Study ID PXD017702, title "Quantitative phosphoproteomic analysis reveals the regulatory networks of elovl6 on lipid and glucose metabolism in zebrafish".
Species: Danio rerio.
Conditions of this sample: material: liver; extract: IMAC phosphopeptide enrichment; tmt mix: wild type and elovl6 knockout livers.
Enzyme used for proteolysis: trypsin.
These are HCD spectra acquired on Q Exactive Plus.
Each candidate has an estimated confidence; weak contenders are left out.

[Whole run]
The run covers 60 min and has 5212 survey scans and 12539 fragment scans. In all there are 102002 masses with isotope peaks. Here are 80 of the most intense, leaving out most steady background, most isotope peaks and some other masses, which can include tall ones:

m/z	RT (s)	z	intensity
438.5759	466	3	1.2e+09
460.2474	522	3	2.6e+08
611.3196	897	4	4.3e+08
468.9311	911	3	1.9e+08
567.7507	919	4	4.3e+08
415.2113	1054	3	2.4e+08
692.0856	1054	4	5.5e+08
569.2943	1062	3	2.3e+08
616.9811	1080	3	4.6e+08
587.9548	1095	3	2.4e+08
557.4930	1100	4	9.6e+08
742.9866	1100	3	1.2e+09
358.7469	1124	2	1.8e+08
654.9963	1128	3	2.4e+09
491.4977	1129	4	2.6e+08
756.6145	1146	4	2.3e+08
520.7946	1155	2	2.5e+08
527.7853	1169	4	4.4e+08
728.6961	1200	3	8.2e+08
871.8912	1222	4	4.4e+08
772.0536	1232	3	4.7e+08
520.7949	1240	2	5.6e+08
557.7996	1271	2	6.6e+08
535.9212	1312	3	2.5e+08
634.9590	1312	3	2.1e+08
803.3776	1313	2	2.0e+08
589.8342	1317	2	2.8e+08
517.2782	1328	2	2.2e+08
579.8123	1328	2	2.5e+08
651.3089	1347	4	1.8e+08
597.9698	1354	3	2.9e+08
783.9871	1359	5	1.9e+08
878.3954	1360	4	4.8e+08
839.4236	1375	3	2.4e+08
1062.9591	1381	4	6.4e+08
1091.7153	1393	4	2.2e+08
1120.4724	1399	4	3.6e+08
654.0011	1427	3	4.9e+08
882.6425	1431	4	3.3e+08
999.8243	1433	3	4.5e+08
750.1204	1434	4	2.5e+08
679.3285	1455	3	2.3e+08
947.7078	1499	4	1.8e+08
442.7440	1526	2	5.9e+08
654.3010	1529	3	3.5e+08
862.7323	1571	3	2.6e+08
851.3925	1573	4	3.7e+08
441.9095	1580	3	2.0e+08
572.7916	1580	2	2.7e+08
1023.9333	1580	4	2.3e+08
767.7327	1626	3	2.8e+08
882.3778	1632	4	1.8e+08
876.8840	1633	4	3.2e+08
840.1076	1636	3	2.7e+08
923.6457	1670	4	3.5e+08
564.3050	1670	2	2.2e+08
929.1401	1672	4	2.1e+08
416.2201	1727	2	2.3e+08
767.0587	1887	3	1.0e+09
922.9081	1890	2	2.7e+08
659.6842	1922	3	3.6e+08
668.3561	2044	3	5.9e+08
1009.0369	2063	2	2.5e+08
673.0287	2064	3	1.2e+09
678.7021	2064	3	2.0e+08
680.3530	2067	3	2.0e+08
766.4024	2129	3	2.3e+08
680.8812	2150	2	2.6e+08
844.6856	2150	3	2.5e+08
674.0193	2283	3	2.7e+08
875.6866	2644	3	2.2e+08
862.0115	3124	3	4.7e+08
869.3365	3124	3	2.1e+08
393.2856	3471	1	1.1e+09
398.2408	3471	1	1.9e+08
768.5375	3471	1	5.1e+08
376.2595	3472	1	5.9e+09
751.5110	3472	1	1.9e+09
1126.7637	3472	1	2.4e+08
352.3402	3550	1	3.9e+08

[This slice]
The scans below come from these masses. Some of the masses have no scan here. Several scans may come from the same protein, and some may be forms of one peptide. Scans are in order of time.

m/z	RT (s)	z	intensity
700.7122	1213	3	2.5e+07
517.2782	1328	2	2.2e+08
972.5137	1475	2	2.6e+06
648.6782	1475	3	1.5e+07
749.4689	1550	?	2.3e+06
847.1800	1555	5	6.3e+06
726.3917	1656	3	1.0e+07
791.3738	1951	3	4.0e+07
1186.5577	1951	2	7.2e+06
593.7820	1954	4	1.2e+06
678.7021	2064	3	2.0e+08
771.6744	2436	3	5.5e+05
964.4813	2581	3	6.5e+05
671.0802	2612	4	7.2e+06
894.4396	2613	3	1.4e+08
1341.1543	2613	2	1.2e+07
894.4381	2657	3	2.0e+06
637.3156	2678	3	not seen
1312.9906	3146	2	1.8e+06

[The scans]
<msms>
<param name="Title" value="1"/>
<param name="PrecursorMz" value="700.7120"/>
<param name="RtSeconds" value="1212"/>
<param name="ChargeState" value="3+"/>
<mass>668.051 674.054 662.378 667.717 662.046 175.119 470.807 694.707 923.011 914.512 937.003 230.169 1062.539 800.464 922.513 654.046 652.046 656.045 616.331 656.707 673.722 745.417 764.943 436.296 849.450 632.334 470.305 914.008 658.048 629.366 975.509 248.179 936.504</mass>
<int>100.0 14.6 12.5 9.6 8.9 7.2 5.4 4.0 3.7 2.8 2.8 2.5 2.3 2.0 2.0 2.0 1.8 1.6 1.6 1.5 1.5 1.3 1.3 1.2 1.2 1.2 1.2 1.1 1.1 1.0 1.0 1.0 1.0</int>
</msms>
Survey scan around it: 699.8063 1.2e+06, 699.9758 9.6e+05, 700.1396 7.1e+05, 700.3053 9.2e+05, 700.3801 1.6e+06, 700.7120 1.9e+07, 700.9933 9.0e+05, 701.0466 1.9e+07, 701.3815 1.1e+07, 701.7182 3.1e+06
Labelled peaks: 175.119 y1, 632.334 y6, 745.417 y7, 975.509 y9, 1062.539 y10, 436.296 b3++, 849.450 b11++, 470.807 b4-H3PO4++, 629.366 b7-H3PO4++, 764.943 b10-H3PO4++, 800.464 b11-H3PO4++, 914.512 b13-H3PO4++, 668.051 prec-H3PO4+++, 694.707 prec-H2O+++, 230.169 intact tag
ID: [TMT6plex]-RK[TMT6plex]QS[Phospho]STEISAAVER
Estimated probability: 99%
Source protein: Proline-rich coiled-coil 2A (prrc2a, A0A2R8PXX5)

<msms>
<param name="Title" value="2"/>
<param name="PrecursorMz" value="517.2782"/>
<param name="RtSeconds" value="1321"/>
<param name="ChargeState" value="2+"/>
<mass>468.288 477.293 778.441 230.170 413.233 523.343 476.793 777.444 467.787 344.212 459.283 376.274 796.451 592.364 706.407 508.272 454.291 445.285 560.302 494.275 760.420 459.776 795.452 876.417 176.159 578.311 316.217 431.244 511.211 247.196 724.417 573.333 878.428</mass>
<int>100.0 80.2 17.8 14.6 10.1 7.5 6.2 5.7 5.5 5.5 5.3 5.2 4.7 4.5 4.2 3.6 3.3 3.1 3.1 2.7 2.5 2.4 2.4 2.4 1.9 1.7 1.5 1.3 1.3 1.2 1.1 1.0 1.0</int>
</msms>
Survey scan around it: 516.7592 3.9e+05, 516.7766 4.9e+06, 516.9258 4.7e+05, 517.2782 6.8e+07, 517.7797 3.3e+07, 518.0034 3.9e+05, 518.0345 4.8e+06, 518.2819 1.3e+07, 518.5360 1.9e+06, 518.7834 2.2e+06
Labelled peaks: no assignments
ID: no confident match

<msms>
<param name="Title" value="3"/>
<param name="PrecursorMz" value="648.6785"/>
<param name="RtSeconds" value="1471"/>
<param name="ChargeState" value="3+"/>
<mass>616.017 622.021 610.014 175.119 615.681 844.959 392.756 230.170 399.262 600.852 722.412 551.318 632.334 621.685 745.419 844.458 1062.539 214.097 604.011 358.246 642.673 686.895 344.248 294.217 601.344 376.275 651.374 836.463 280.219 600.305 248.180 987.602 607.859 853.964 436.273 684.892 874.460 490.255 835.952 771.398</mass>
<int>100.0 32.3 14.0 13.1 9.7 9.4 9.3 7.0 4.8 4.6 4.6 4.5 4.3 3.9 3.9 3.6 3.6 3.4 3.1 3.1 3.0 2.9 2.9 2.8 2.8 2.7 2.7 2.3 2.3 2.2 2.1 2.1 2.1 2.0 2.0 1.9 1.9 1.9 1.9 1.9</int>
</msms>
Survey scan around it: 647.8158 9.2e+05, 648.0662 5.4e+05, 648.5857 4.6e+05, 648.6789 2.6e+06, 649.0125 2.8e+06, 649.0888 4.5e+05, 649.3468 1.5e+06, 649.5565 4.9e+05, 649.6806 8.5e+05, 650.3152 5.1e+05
Against scan 1, this peptide measures about 156.10 Da lighter. Shared peaks include that scan's y1, y6, y7 and y10. Shifted by that mass, divided by the ion's charge: that scan's b3++ to 358.246 (b2++ here), b11++ to 771.398 (b10++ here).
Labelled peaks: 175.119 y1, 632.334 y6, 745.419 y7, 874.460 y8, 1062.539 y10, 294.217 b1++, 358.246 b2++, 600.305 b6++, 771.398 b10++, 392.756 b3-H3PO4++, 436.273 b4-H3PO4++, 551.318 b6-H3PO4++, 607.859 b7-H3PO4++, 651.374 b8-H3PO4++, 686.895 b9-H3PO4++, 722.412 b10-H3PO4++, 836.463 b12-H3PO4++, 616.017 prec-H3PO4+++, 642.673 prec-H2O+++, 230.170 intact tag
ID: [TMT6plex]-K[TMT6plex]QS[Phospho]STEISAAVER
Estimated probability: 99%
Source protein: Proline-rich coiled-coil 2A (prrc2a, A0A2R8PXX5)

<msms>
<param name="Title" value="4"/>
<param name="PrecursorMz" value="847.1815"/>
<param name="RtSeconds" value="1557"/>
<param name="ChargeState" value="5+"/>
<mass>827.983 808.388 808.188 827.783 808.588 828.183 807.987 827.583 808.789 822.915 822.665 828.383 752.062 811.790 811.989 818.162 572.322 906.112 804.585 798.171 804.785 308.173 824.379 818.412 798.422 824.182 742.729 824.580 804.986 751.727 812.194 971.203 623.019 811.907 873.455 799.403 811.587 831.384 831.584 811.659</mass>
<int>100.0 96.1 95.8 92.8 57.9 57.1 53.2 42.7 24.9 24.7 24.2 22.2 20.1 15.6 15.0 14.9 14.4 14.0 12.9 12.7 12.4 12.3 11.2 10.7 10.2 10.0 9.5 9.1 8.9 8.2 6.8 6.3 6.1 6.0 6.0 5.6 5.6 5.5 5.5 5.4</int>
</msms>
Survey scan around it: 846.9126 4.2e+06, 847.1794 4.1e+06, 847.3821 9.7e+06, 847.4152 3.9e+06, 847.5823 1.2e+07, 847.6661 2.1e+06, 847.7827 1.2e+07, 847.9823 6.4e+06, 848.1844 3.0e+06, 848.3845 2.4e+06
Labelled peaks: 308.173 b4++, 827.583 prec-H3PO4^5, 827.783 prec-H3PO4^5 isotope, 827.983 prec-H3PO4^5 2nd isotope, 828.183 prec-H3PO4^5 3rd isotope
ID: [TMT6plex]-GGRDPGHYS[Phospho]EDEDSDTEEYREAK[TMT6plex]PHINPVT[Phospho]GR
Estimated probability: 15%
Also possible: [TMT6plex]-GGRDPGHYSEDEDS[Phospho]DTEEYREAK[TMT6plex]PHINPVT[Phospho]GR - 15%; [TMT6plex]-GGRDPGHYSEDEDSDT[Phospho]EEYREAK[TMT6plex]PHINPVT[Phospho]GR - 5%; [TMT6plex]-GGRDPGHY[Phospho]SEDEDSDTEEYREAK[TMT6plex]PHINPVT[Phospho]GR - 5%
Source protein: Chaperone Ric-8A (ric8a, Q642H7), if the peptide is right

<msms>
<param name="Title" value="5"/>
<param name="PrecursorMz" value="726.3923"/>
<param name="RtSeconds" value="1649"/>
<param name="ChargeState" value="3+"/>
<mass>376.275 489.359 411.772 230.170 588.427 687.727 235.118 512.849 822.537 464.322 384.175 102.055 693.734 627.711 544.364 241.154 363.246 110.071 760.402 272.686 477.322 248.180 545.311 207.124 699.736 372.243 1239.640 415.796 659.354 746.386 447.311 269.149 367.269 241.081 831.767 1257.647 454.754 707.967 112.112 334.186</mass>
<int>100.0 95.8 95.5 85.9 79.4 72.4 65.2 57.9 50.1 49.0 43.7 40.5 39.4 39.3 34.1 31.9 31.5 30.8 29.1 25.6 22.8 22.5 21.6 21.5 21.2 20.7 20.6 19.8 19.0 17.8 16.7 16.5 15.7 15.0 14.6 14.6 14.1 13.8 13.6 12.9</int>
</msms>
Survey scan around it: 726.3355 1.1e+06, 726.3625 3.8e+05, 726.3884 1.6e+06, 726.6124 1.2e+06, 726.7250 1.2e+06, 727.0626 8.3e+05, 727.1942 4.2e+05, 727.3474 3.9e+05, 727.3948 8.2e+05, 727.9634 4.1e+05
Labelled peaks: 376.275 y1, 489.359 y2, 588.427 y3, 363.246 y4++, 822.537 y5, 411.772 y5++, 627.711 y13+++, 1257.647 b10-H3PO4, 746.386 b12-H3PO4++, 102.055 a1, 693.734 prec-H3PO4+++, 207.124 int PH-CO, 235.118 int PH, 334.186 int PHV, 110.071 immonium H, 230.170 intact tag
ID: [Acetyl]-SS[Phospho]PTK[TMT6plex]ATTTEPHVIK[TMT6plex]
Estimated probability: 65%
Also possible: [Acetyl]-S[Phospho]SPTK[TMT6plex]ATTTEPHVIK[TMT6plex] - 15%
Source protein: ADP-sugar pyrophosphatase (nudt5, Q6IQ66), if the peptide is right

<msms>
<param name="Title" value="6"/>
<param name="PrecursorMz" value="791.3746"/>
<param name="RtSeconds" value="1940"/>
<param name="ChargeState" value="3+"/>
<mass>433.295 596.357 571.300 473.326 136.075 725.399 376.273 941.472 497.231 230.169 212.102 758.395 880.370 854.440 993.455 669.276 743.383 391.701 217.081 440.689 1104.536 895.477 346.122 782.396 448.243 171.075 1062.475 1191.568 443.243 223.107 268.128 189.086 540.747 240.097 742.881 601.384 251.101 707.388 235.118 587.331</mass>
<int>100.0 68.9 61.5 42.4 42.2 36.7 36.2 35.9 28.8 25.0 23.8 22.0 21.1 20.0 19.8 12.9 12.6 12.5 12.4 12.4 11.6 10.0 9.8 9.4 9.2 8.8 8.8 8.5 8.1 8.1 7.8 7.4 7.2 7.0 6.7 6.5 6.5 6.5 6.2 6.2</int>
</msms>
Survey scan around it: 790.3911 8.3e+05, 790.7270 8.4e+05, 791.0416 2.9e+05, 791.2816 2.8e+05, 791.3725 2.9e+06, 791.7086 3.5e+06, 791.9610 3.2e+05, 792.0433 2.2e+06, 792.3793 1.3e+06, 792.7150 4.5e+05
Labelled peaks: 376.273 y1, 433.295 y2, 596.357 y3, 725.399 y4, 854.440 y5, 941.472 y6, 1104.536 y7, 1191.568 y8, 669.276 b4, 880.370 b6, 993.455 b7, 707.388 y4-H2O, 443.243 b3-H3PO4, 571.300 b4-H3PO4, 782.396 b6-H3PO4, 895.477 b7-H3PO4, 1062.475 b8-H2O, 171.075 int ST-H2O, 189.086 int ST, 212.102 int PN, 217.081 int SE, 223.107 int SY-CO, 251.101 int SY, 346.122 int SEE, 136.075 immonium Y, 230.169 intact tag
ID: [TMT6plex]-GSS[Phospho]QPNLSTSYSEEYGK[TMT6plex]
Estimated probability: 65%
Also possible: [TMT6plex]-GS[Phospho]SQPNLSTSYSEEYGK[TMT6plex] - 30%
Source protein: Epsin-2 isoform X1 (epn2, A0AC58J3E6)

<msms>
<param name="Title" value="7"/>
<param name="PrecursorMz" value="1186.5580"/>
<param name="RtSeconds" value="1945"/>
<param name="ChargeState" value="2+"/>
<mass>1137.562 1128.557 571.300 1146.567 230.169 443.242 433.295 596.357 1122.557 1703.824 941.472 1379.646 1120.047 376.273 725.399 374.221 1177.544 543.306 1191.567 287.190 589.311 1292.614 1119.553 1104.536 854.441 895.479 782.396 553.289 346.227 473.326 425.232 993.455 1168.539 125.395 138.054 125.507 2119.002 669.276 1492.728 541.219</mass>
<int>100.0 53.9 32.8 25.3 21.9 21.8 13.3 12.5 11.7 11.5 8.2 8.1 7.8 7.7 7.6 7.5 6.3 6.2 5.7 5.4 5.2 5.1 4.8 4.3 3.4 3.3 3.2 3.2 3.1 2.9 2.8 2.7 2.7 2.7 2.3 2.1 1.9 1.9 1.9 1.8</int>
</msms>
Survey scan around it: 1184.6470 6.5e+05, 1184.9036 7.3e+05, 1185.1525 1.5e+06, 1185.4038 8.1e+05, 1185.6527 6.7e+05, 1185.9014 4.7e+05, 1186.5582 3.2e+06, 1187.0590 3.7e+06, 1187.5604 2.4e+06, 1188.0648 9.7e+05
Labelled peaks: 376.273 y1, 433.295 y2, 596.357 y3, 725.399 y4, 854.441 y5, 941.472 y6, 1104.536 y7, 1191.567 y8, 1292.614 y9, 1379.646 y10, 1492.728 y11, 1703.824 y13, 287.190 b1, 374.221 b2, 541.219 b3, 669.276 b4, 993.455 b7, 443.242 b3-H3PO4, 571.300 b4-H3PO4, 782.396 b6-H3PO4, 895.479 b7-H3PO4, 346.227 a2, 1137.562 prec-H3PO4++, 1177.544 prec-H2O++, 230.169 intact tag
ID: [TMT6plex]-GSS[Phospho]QPNLSTSYSEEYGK[TMT6plex]
Estimated probability: 98%
Source protein: Epsin-2 isoform X1 (epn2, A0AC58J3E6)

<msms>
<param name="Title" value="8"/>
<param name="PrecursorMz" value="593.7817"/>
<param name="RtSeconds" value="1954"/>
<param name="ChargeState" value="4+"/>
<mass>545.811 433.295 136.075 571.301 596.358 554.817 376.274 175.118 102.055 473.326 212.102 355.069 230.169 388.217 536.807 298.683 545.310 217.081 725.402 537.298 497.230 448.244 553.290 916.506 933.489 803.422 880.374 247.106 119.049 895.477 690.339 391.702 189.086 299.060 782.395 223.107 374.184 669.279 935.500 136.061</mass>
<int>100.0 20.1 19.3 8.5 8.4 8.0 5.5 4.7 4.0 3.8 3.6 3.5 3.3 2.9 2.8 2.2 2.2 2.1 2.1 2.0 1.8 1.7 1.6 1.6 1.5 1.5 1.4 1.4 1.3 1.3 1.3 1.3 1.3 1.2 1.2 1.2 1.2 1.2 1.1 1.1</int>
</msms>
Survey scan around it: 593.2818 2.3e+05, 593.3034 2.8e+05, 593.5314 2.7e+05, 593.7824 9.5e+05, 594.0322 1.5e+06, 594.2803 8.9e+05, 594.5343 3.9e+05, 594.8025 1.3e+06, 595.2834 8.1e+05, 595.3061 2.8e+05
Same neutral mass as scan 7, in a different charge state and at about the same time. Shared peaks include that scan's b4, y1, y2, y3 and y4.
Labelled peaks: 376.274 y1, 433.295 y2, 596.358 y3, 298.683 y3++, 725.402 y4, 669.279 b4, 880.374 b6, 571.301 b4-H3PO4, 782.395 b6-H3PO4, 895.477 b7-H3PO4, 102.055 immonium E, 136.075 immonium Y, 230.169 intact tag
ID: [TMT6plex]-GSS[Phospho]QPNLSTSYSEEYGK[TMT6plex]
Estimated probability: 60%
Also possible: [TMT6plex]-GS[Phospho]SQPNLSTSYSEEYGK[TMT6plex] - 30%
Source protein: Epsin-2 isoform X1 (epn2, A0AC58J3E6)

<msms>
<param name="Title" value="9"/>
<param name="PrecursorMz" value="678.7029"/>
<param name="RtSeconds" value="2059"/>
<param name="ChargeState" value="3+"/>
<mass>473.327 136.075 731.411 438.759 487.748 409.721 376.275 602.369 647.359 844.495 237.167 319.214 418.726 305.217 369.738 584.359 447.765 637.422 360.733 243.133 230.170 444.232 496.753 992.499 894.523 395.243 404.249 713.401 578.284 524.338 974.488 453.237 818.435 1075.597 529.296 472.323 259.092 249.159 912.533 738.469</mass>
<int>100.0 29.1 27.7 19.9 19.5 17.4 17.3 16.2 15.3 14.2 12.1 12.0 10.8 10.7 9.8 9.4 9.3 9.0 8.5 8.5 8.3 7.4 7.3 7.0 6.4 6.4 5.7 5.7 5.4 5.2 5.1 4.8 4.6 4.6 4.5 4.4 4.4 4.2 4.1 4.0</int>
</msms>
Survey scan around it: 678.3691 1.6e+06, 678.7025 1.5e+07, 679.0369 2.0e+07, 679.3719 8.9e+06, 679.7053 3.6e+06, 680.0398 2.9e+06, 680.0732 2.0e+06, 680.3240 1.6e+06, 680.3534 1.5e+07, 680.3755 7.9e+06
Labelled peaks: no assignments
ID: unidentified

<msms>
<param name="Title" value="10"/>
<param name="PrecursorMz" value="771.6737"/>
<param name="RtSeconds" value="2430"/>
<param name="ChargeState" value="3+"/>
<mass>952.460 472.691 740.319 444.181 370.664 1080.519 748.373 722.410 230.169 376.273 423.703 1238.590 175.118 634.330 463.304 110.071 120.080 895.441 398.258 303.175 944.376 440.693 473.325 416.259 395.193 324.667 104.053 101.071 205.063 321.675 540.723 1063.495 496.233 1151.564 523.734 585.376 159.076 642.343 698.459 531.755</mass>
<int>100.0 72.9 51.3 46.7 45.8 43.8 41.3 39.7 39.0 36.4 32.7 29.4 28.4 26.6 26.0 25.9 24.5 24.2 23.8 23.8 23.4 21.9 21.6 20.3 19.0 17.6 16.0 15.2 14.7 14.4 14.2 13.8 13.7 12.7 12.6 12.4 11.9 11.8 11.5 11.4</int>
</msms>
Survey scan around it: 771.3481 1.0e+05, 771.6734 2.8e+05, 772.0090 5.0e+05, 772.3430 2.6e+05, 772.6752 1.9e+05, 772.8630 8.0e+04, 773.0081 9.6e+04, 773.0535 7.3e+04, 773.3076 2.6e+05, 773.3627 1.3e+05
Labelled peaks: 175.118 y1, 303.175 y2, 416.259 y3, 634.330 y5, 748.373 y6, 895.441 y7, 952.460 y8, 1080.519 y9, 1151.564 y10, 1238.590 y11, 496.233 b2, 740.319 b4, 944.376 b6, 1063.495 y9-NH3, 531.755 y9-H2O++, 398.258 b2-H3PO4, 642.343 b4-H3PO4, 159.076 int SA, 205.063 int M[Oxidation]G, 101.071 immonium Q, 104.053 immonium M, 120.080 immonium F, 230.169 intact tag
ID: [TMT6plex]-VS[Phospho]PM[Oxidation]M[Oxidation]GMSAQGFNSMIQR
Estimated probability: 99%
Source protein: Epsin-2 isoform X1 (epn2, A0AC58J3E6)

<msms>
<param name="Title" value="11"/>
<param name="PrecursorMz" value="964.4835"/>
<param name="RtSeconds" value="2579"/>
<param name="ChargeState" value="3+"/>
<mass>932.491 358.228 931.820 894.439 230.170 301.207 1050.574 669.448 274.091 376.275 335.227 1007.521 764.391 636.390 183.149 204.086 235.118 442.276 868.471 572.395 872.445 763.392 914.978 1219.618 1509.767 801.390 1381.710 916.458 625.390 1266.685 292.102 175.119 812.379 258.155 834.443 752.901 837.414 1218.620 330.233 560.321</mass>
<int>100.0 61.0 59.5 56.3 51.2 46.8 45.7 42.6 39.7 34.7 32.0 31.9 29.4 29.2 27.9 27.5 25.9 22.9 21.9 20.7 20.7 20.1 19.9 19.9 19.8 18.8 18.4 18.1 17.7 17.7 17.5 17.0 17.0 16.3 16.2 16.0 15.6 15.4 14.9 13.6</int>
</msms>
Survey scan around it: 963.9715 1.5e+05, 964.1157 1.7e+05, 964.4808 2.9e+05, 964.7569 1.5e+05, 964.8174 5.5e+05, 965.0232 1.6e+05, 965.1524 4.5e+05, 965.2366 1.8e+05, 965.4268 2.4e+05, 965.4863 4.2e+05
Labelled peaks: 175.119 y1, 442.276 y4, 834.443 y7, 1266.685 y11, 1381.710 y12, 1509.767 y13, 872.445 y15++, 358.228 b1, 625.390 b4, 868.471 b7, 1218.620 y23-H3PO4++, 1050.574 b9-H3PO4, 764.391 b13-H3PO4++, 330.233 a1, 931.820 prec-H3PO4+++, 230.170 intact tag
ID: [TMT6plex]-QPGIGGEVT[Phospho]PHQDATFLYTQPLGR
Estimated probability: 90%
Source protein: Phytanoyl-CoA dioxygenase domain-containing protein 1 (phyhd1, Q5U3U0)

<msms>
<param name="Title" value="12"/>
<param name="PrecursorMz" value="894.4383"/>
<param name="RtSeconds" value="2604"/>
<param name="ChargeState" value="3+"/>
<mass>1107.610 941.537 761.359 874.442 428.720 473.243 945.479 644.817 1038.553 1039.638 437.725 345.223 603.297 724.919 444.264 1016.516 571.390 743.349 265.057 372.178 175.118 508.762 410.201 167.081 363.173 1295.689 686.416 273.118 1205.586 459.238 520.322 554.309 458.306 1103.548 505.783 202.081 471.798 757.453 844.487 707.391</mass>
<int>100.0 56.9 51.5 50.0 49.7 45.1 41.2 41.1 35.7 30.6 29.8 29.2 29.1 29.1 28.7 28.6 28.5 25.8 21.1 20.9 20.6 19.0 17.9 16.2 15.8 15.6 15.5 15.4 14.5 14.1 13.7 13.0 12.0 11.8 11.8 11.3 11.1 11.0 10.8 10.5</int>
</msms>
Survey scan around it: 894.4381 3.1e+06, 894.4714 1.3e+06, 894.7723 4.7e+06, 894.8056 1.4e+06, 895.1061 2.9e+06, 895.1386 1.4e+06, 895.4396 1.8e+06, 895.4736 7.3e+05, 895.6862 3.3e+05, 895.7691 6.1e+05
Labelled peaks: 175.118 y1, 345.223 y3, 458.306 y4, 571.390 y5, 686.416 y6, 757.453 y7, 844.487 y8, 941.537 y9, 1205.586 y11, 603.297 y11++, 459.238 b3, 761.359 b6, 874.442 b7, 945.479 b8, 1016.516 b9, 1103.548 b10, 505.783 y10-H3PO4++, 1107.610 y11-H3PO4, 554.309 y11-H3PO4++, 644.817 y12-H2O++, 1295.689 y13-H3PO4, 743.349 b6-H2O, 202.081 int NS, 265.057 int PS[Phospho], 273.118 int ASN
ID: [TMT6plex]-GGDNSTIAASNASTPS[Phospho]PSADLLGLR
Estimated probability: 99%
Source protein: AP-2 complex subunit alpha (ap2a1, A0AB32TP30)

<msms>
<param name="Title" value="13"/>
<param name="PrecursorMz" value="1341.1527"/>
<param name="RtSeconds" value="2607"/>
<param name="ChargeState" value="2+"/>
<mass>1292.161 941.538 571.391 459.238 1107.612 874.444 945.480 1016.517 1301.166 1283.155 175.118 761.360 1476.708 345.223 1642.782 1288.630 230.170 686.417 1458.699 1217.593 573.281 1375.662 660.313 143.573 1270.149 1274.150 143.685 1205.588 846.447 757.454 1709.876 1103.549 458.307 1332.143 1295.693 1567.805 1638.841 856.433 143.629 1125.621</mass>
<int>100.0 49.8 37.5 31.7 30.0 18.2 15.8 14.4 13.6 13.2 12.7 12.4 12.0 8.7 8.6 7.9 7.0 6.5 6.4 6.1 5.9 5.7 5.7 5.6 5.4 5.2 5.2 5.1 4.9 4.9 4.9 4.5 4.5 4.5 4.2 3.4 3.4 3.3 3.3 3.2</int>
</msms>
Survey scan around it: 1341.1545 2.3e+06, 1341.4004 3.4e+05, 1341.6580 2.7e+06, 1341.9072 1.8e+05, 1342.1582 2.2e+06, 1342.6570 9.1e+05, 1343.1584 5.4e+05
Same neutral mass as scan 12, in a different charge state and at about the same time. Recurring here: scan 12's y1, y3, y4, y5, y6, y7, y9 and y11.
Labelled peaks: 175.118 y1, 345.223 y3, 458.307 y4, 571.391 y5, 686.417 y6, 757.454 y7, 941.538 y9, 1205.588 y11, 459.238 b3, 573.281 b4, 660.313 b5, 761.360 b6, 874.444 b7, 945.480 b8, 1016.517 b9, 1103.549 b10, 1217.593 b11, 1288.630 b12, 1375.662 b13, 1476.708 b14, 1107.612 y11-H3PO4, 1295.693 y13-H3PO4, 1567.805 y16-H3PO4, 1638.841 y17-H3PO4, 1709.876 y18-H3PO4, 856.433 b7-H2O, 1458.699 b14-H2O, 1642.782 b16-H3PO4, 846.447 a7, 1292.161 prec-H3PO4++, 1332.143 prec-H2O++, 230.170 intact tag
ID: [TMT6plex]-GGDNSTIAASNASTPS[Phospho]PSADLLGLR
Estimated probability: 99%
Source protein: AP-2 complex subunit alpha (ap2a1, A0AB32TP30)

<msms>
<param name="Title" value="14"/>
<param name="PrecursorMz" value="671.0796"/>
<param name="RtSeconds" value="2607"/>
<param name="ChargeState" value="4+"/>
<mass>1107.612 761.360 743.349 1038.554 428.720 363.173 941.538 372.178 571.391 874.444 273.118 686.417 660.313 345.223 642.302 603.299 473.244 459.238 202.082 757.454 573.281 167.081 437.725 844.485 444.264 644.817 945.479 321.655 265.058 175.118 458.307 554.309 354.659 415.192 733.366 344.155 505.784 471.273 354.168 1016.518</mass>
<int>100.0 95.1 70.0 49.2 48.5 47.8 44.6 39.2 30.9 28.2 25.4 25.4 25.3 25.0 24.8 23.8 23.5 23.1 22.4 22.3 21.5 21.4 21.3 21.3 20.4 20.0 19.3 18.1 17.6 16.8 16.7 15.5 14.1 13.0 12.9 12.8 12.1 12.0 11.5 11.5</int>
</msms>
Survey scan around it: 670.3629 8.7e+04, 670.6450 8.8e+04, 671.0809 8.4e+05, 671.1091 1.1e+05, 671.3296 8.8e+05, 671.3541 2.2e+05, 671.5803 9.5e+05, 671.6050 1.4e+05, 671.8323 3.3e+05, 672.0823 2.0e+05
The same neutral mass as scan 13, at another charge and at about the same time. Recurring here: that scan's b9, y1, y3, y4, y5, y6, y7 and y9.
Labelled peaks: 175.118 y1, 345.223 y3, 458.307 y4, 571.391 y5, 686.417 y6, 757.454 y7, 844.485 y8, 941.538 y9, 471.273 y9++, 603.299 y11++, 459.238 b3, 573.281 b4, 660.313 b5, 761.360 b6, 874.444 b7, 945.479 b8, 1016.518 b9, 505.784 y10-H3PO4++, 1107.612 y11-H3PO4, 554.309 y11-H3PO4++, 644.817 y12-H2O++, 642.302 b5-H2O, 743.349 b6-H2O, 733.366 a6, 202.082 int NS, 265.058 int PS[Phospho], 273.118 int ASN, 344.155 int AASN
ID: [TMT6plex]-GGDNSTIAASNASTPS[Phospho]PSADLLGLR
Estimated probability: 99%
Source protein: AP-2 complex subunit alpha (ap2a1, A0AB32TP30)

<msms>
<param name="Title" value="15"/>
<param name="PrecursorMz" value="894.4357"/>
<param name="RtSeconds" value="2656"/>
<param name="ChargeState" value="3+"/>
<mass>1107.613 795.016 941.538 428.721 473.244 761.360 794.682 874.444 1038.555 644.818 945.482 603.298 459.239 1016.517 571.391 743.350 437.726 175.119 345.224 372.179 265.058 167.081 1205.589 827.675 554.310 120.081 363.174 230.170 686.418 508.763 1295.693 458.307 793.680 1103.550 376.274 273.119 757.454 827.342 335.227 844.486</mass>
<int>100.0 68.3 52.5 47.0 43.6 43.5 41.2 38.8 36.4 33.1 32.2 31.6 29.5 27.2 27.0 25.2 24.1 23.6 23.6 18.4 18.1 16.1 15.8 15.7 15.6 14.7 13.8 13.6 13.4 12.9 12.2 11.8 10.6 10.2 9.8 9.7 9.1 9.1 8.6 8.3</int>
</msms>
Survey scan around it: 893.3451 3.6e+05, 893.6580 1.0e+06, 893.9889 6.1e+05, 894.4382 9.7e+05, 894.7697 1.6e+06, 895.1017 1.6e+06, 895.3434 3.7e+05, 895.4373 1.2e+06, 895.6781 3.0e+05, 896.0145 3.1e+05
The same neutral mass as scan 14, at another charge. Recurring here: scan 14's y3, y4, y5, y6, y7, y8, y9 and y11++.
Labelled peaks: 175.119 y1, 345.224 y3, 458.307 y4, 571.391 y5, 686.418 y6, 757.454 y7, 844.486 y8, 941.538 y9, 1205.589 y11, 603.298 y11++, 459.239 b3, 761.360 b6, 874.444 b7, 945.482 b8, 1016.517 b9, 1103.550 b10, 1107.613 y11-H3PO4, 554.310 y11-H3PO4++, 644.818 y12-H2O++, 1295.693 y13-H3PO4, 743.350 b6-H2O, 265.058 int PS[Phospho], 273.119 int ASN, 230.170 intact tag
ID: [TMT6plex]-GGDNSTIAASNASTPS[Phospho]PSADLLGLR
Estimated probability: 99%
Source protein: AP-2 complex subunit alpha (ap2a1, A0AB32TP30)

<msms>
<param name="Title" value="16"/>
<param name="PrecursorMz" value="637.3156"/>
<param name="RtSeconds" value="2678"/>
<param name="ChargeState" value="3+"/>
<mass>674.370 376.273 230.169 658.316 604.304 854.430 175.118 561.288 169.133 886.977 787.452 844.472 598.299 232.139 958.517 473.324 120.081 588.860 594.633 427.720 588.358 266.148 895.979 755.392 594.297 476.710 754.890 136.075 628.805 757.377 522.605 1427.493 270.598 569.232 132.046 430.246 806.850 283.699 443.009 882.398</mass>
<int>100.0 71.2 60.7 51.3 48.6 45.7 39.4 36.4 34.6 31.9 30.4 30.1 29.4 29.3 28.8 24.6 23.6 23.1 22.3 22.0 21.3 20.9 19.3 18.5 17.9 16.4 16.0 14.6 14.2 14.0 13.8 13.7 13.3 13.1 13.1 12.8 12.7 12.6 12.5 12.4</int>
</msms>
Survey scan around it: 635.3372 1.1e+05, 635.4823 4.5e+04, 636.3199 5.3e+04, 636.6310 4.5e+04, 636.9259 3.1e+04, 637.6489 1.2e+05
Labelled peaks: 175.118 y1, 232.139 y2, 476.710 y8++, 430.246 b2, 561.288 b3, 674.370 b4, 787.452 b5, 844.472 b6, 958.517 b7, 658.316 y6-H3PO4, 757.377 y7-H3PO4, 854.430 y8-H3PO4, 427.720 y8-H3PO4++, 230.169 intact tag
ID: [TMT6plex]-EAMLLGNPVES[Phospho]IDGR
Estimated probability: 99%
Source protein: MARVEL domain-containing 2a (marveld2a, F1QIE2)

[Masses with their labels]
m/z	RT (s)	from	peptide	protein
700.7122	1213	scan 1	[TMT6plex]-RK[TMT6plex]QS[Phospho]STEISAAVER	prrc2a
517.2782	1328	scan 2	unlabelled	-
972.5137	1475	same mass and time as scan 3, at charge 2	[TMT6plex]-K[TMT6plex]QS[Phospho]STEISAAVER	prrc2a
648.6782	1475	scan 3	[TMT6plex]-K[TMT6plex]QS[Phospho]STEISAAVER	prrc2a
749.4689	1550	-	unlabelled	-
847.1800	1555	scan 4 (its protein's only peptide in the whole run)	[TMT6plex]-GGRDPGHYS[Phospho]EDEDSDTEEYREAK[TMT6plex]PHINPVT[Phospho]GR (only a guess)	ric8a, if the peptide is right (rests on one peptide)
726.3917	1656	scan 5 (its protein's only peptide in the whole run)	[Acetyl]-SS[Phospho]PTK[TMT6plex]ATTTEPHVIK[TMT6plex] (uncertain)	nudt5, if the peptide is right (rests on one peptide)
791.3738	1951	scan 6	[TMT6plex]-GSS[Phospho]QPNLSTSYSEEYGK[TMT6plex] (site uncertain)	epn2
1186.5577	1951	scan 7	[TMT6plex]-GSS[Phospho]QPNLSTSYSEEYGK[TMT6plex]	epn2
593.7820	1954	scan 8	[TMT6plex]-GSS[Phospho]QPNLSTSYSEEYGK[TMT6plex] (site uncertain)	epn2
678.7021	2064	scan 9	unlabelled	-
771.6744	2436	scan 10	[TMT6plex]-VS[Phospho]PM[Oxidation]M[Oxidation]GMSAQGFNSMIQR	epn2
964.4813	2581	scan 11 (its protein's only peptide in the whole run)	[TMT6plex]-QPGIGGEVT[Phospho]PHQDATFLYTQPLGR	phyhd1 (rests on one peptide)
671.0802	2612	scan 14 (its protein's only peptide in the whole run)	[TMT6plex]-GGDNSTIAASNASTPS[Phospho]PSADLLGLR	ap2a1 (rests on one peptide)
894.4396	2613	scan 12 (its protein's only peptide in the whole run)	[TMT6plex]-GGDNSTIAASNASTPS[Phospho]PSADLLGLR	ap2a1 (rests on one peptide)
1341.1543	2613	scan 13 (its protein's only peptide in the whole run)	[TMT6plex]-GGDNSTIAASNASTPS[Phospho]PSADLLGLR	ap2a1 (rests on one peptide)
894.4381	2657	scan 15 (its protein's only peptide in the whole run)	[TMT6plex]-GGDNSTIAASNASTPS[Phospho]PSADLLGLR	ap2a1 (rests on one peptide)
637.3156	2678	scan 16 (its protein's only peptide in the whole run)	[TMT6plex]-EAMLLGNPVES[Phospho]IDGR	marveld2a (rests on one peptide)
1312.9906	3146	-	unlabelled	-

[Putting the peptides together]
- Scans 1 and 3: 2 peptides of Proline-rich coiled-coil 2A (prrc2a, A0A2R8PXX5). These scans cover residues 558-571 of its 1923 residues.
- Scans 6, 7, 8 and 10: 2 peptides of Epsin-2 isoform X1 (epn2, A0AC58J3E6). These scans cover residues 172-188 and 515-532 of its 602 residues.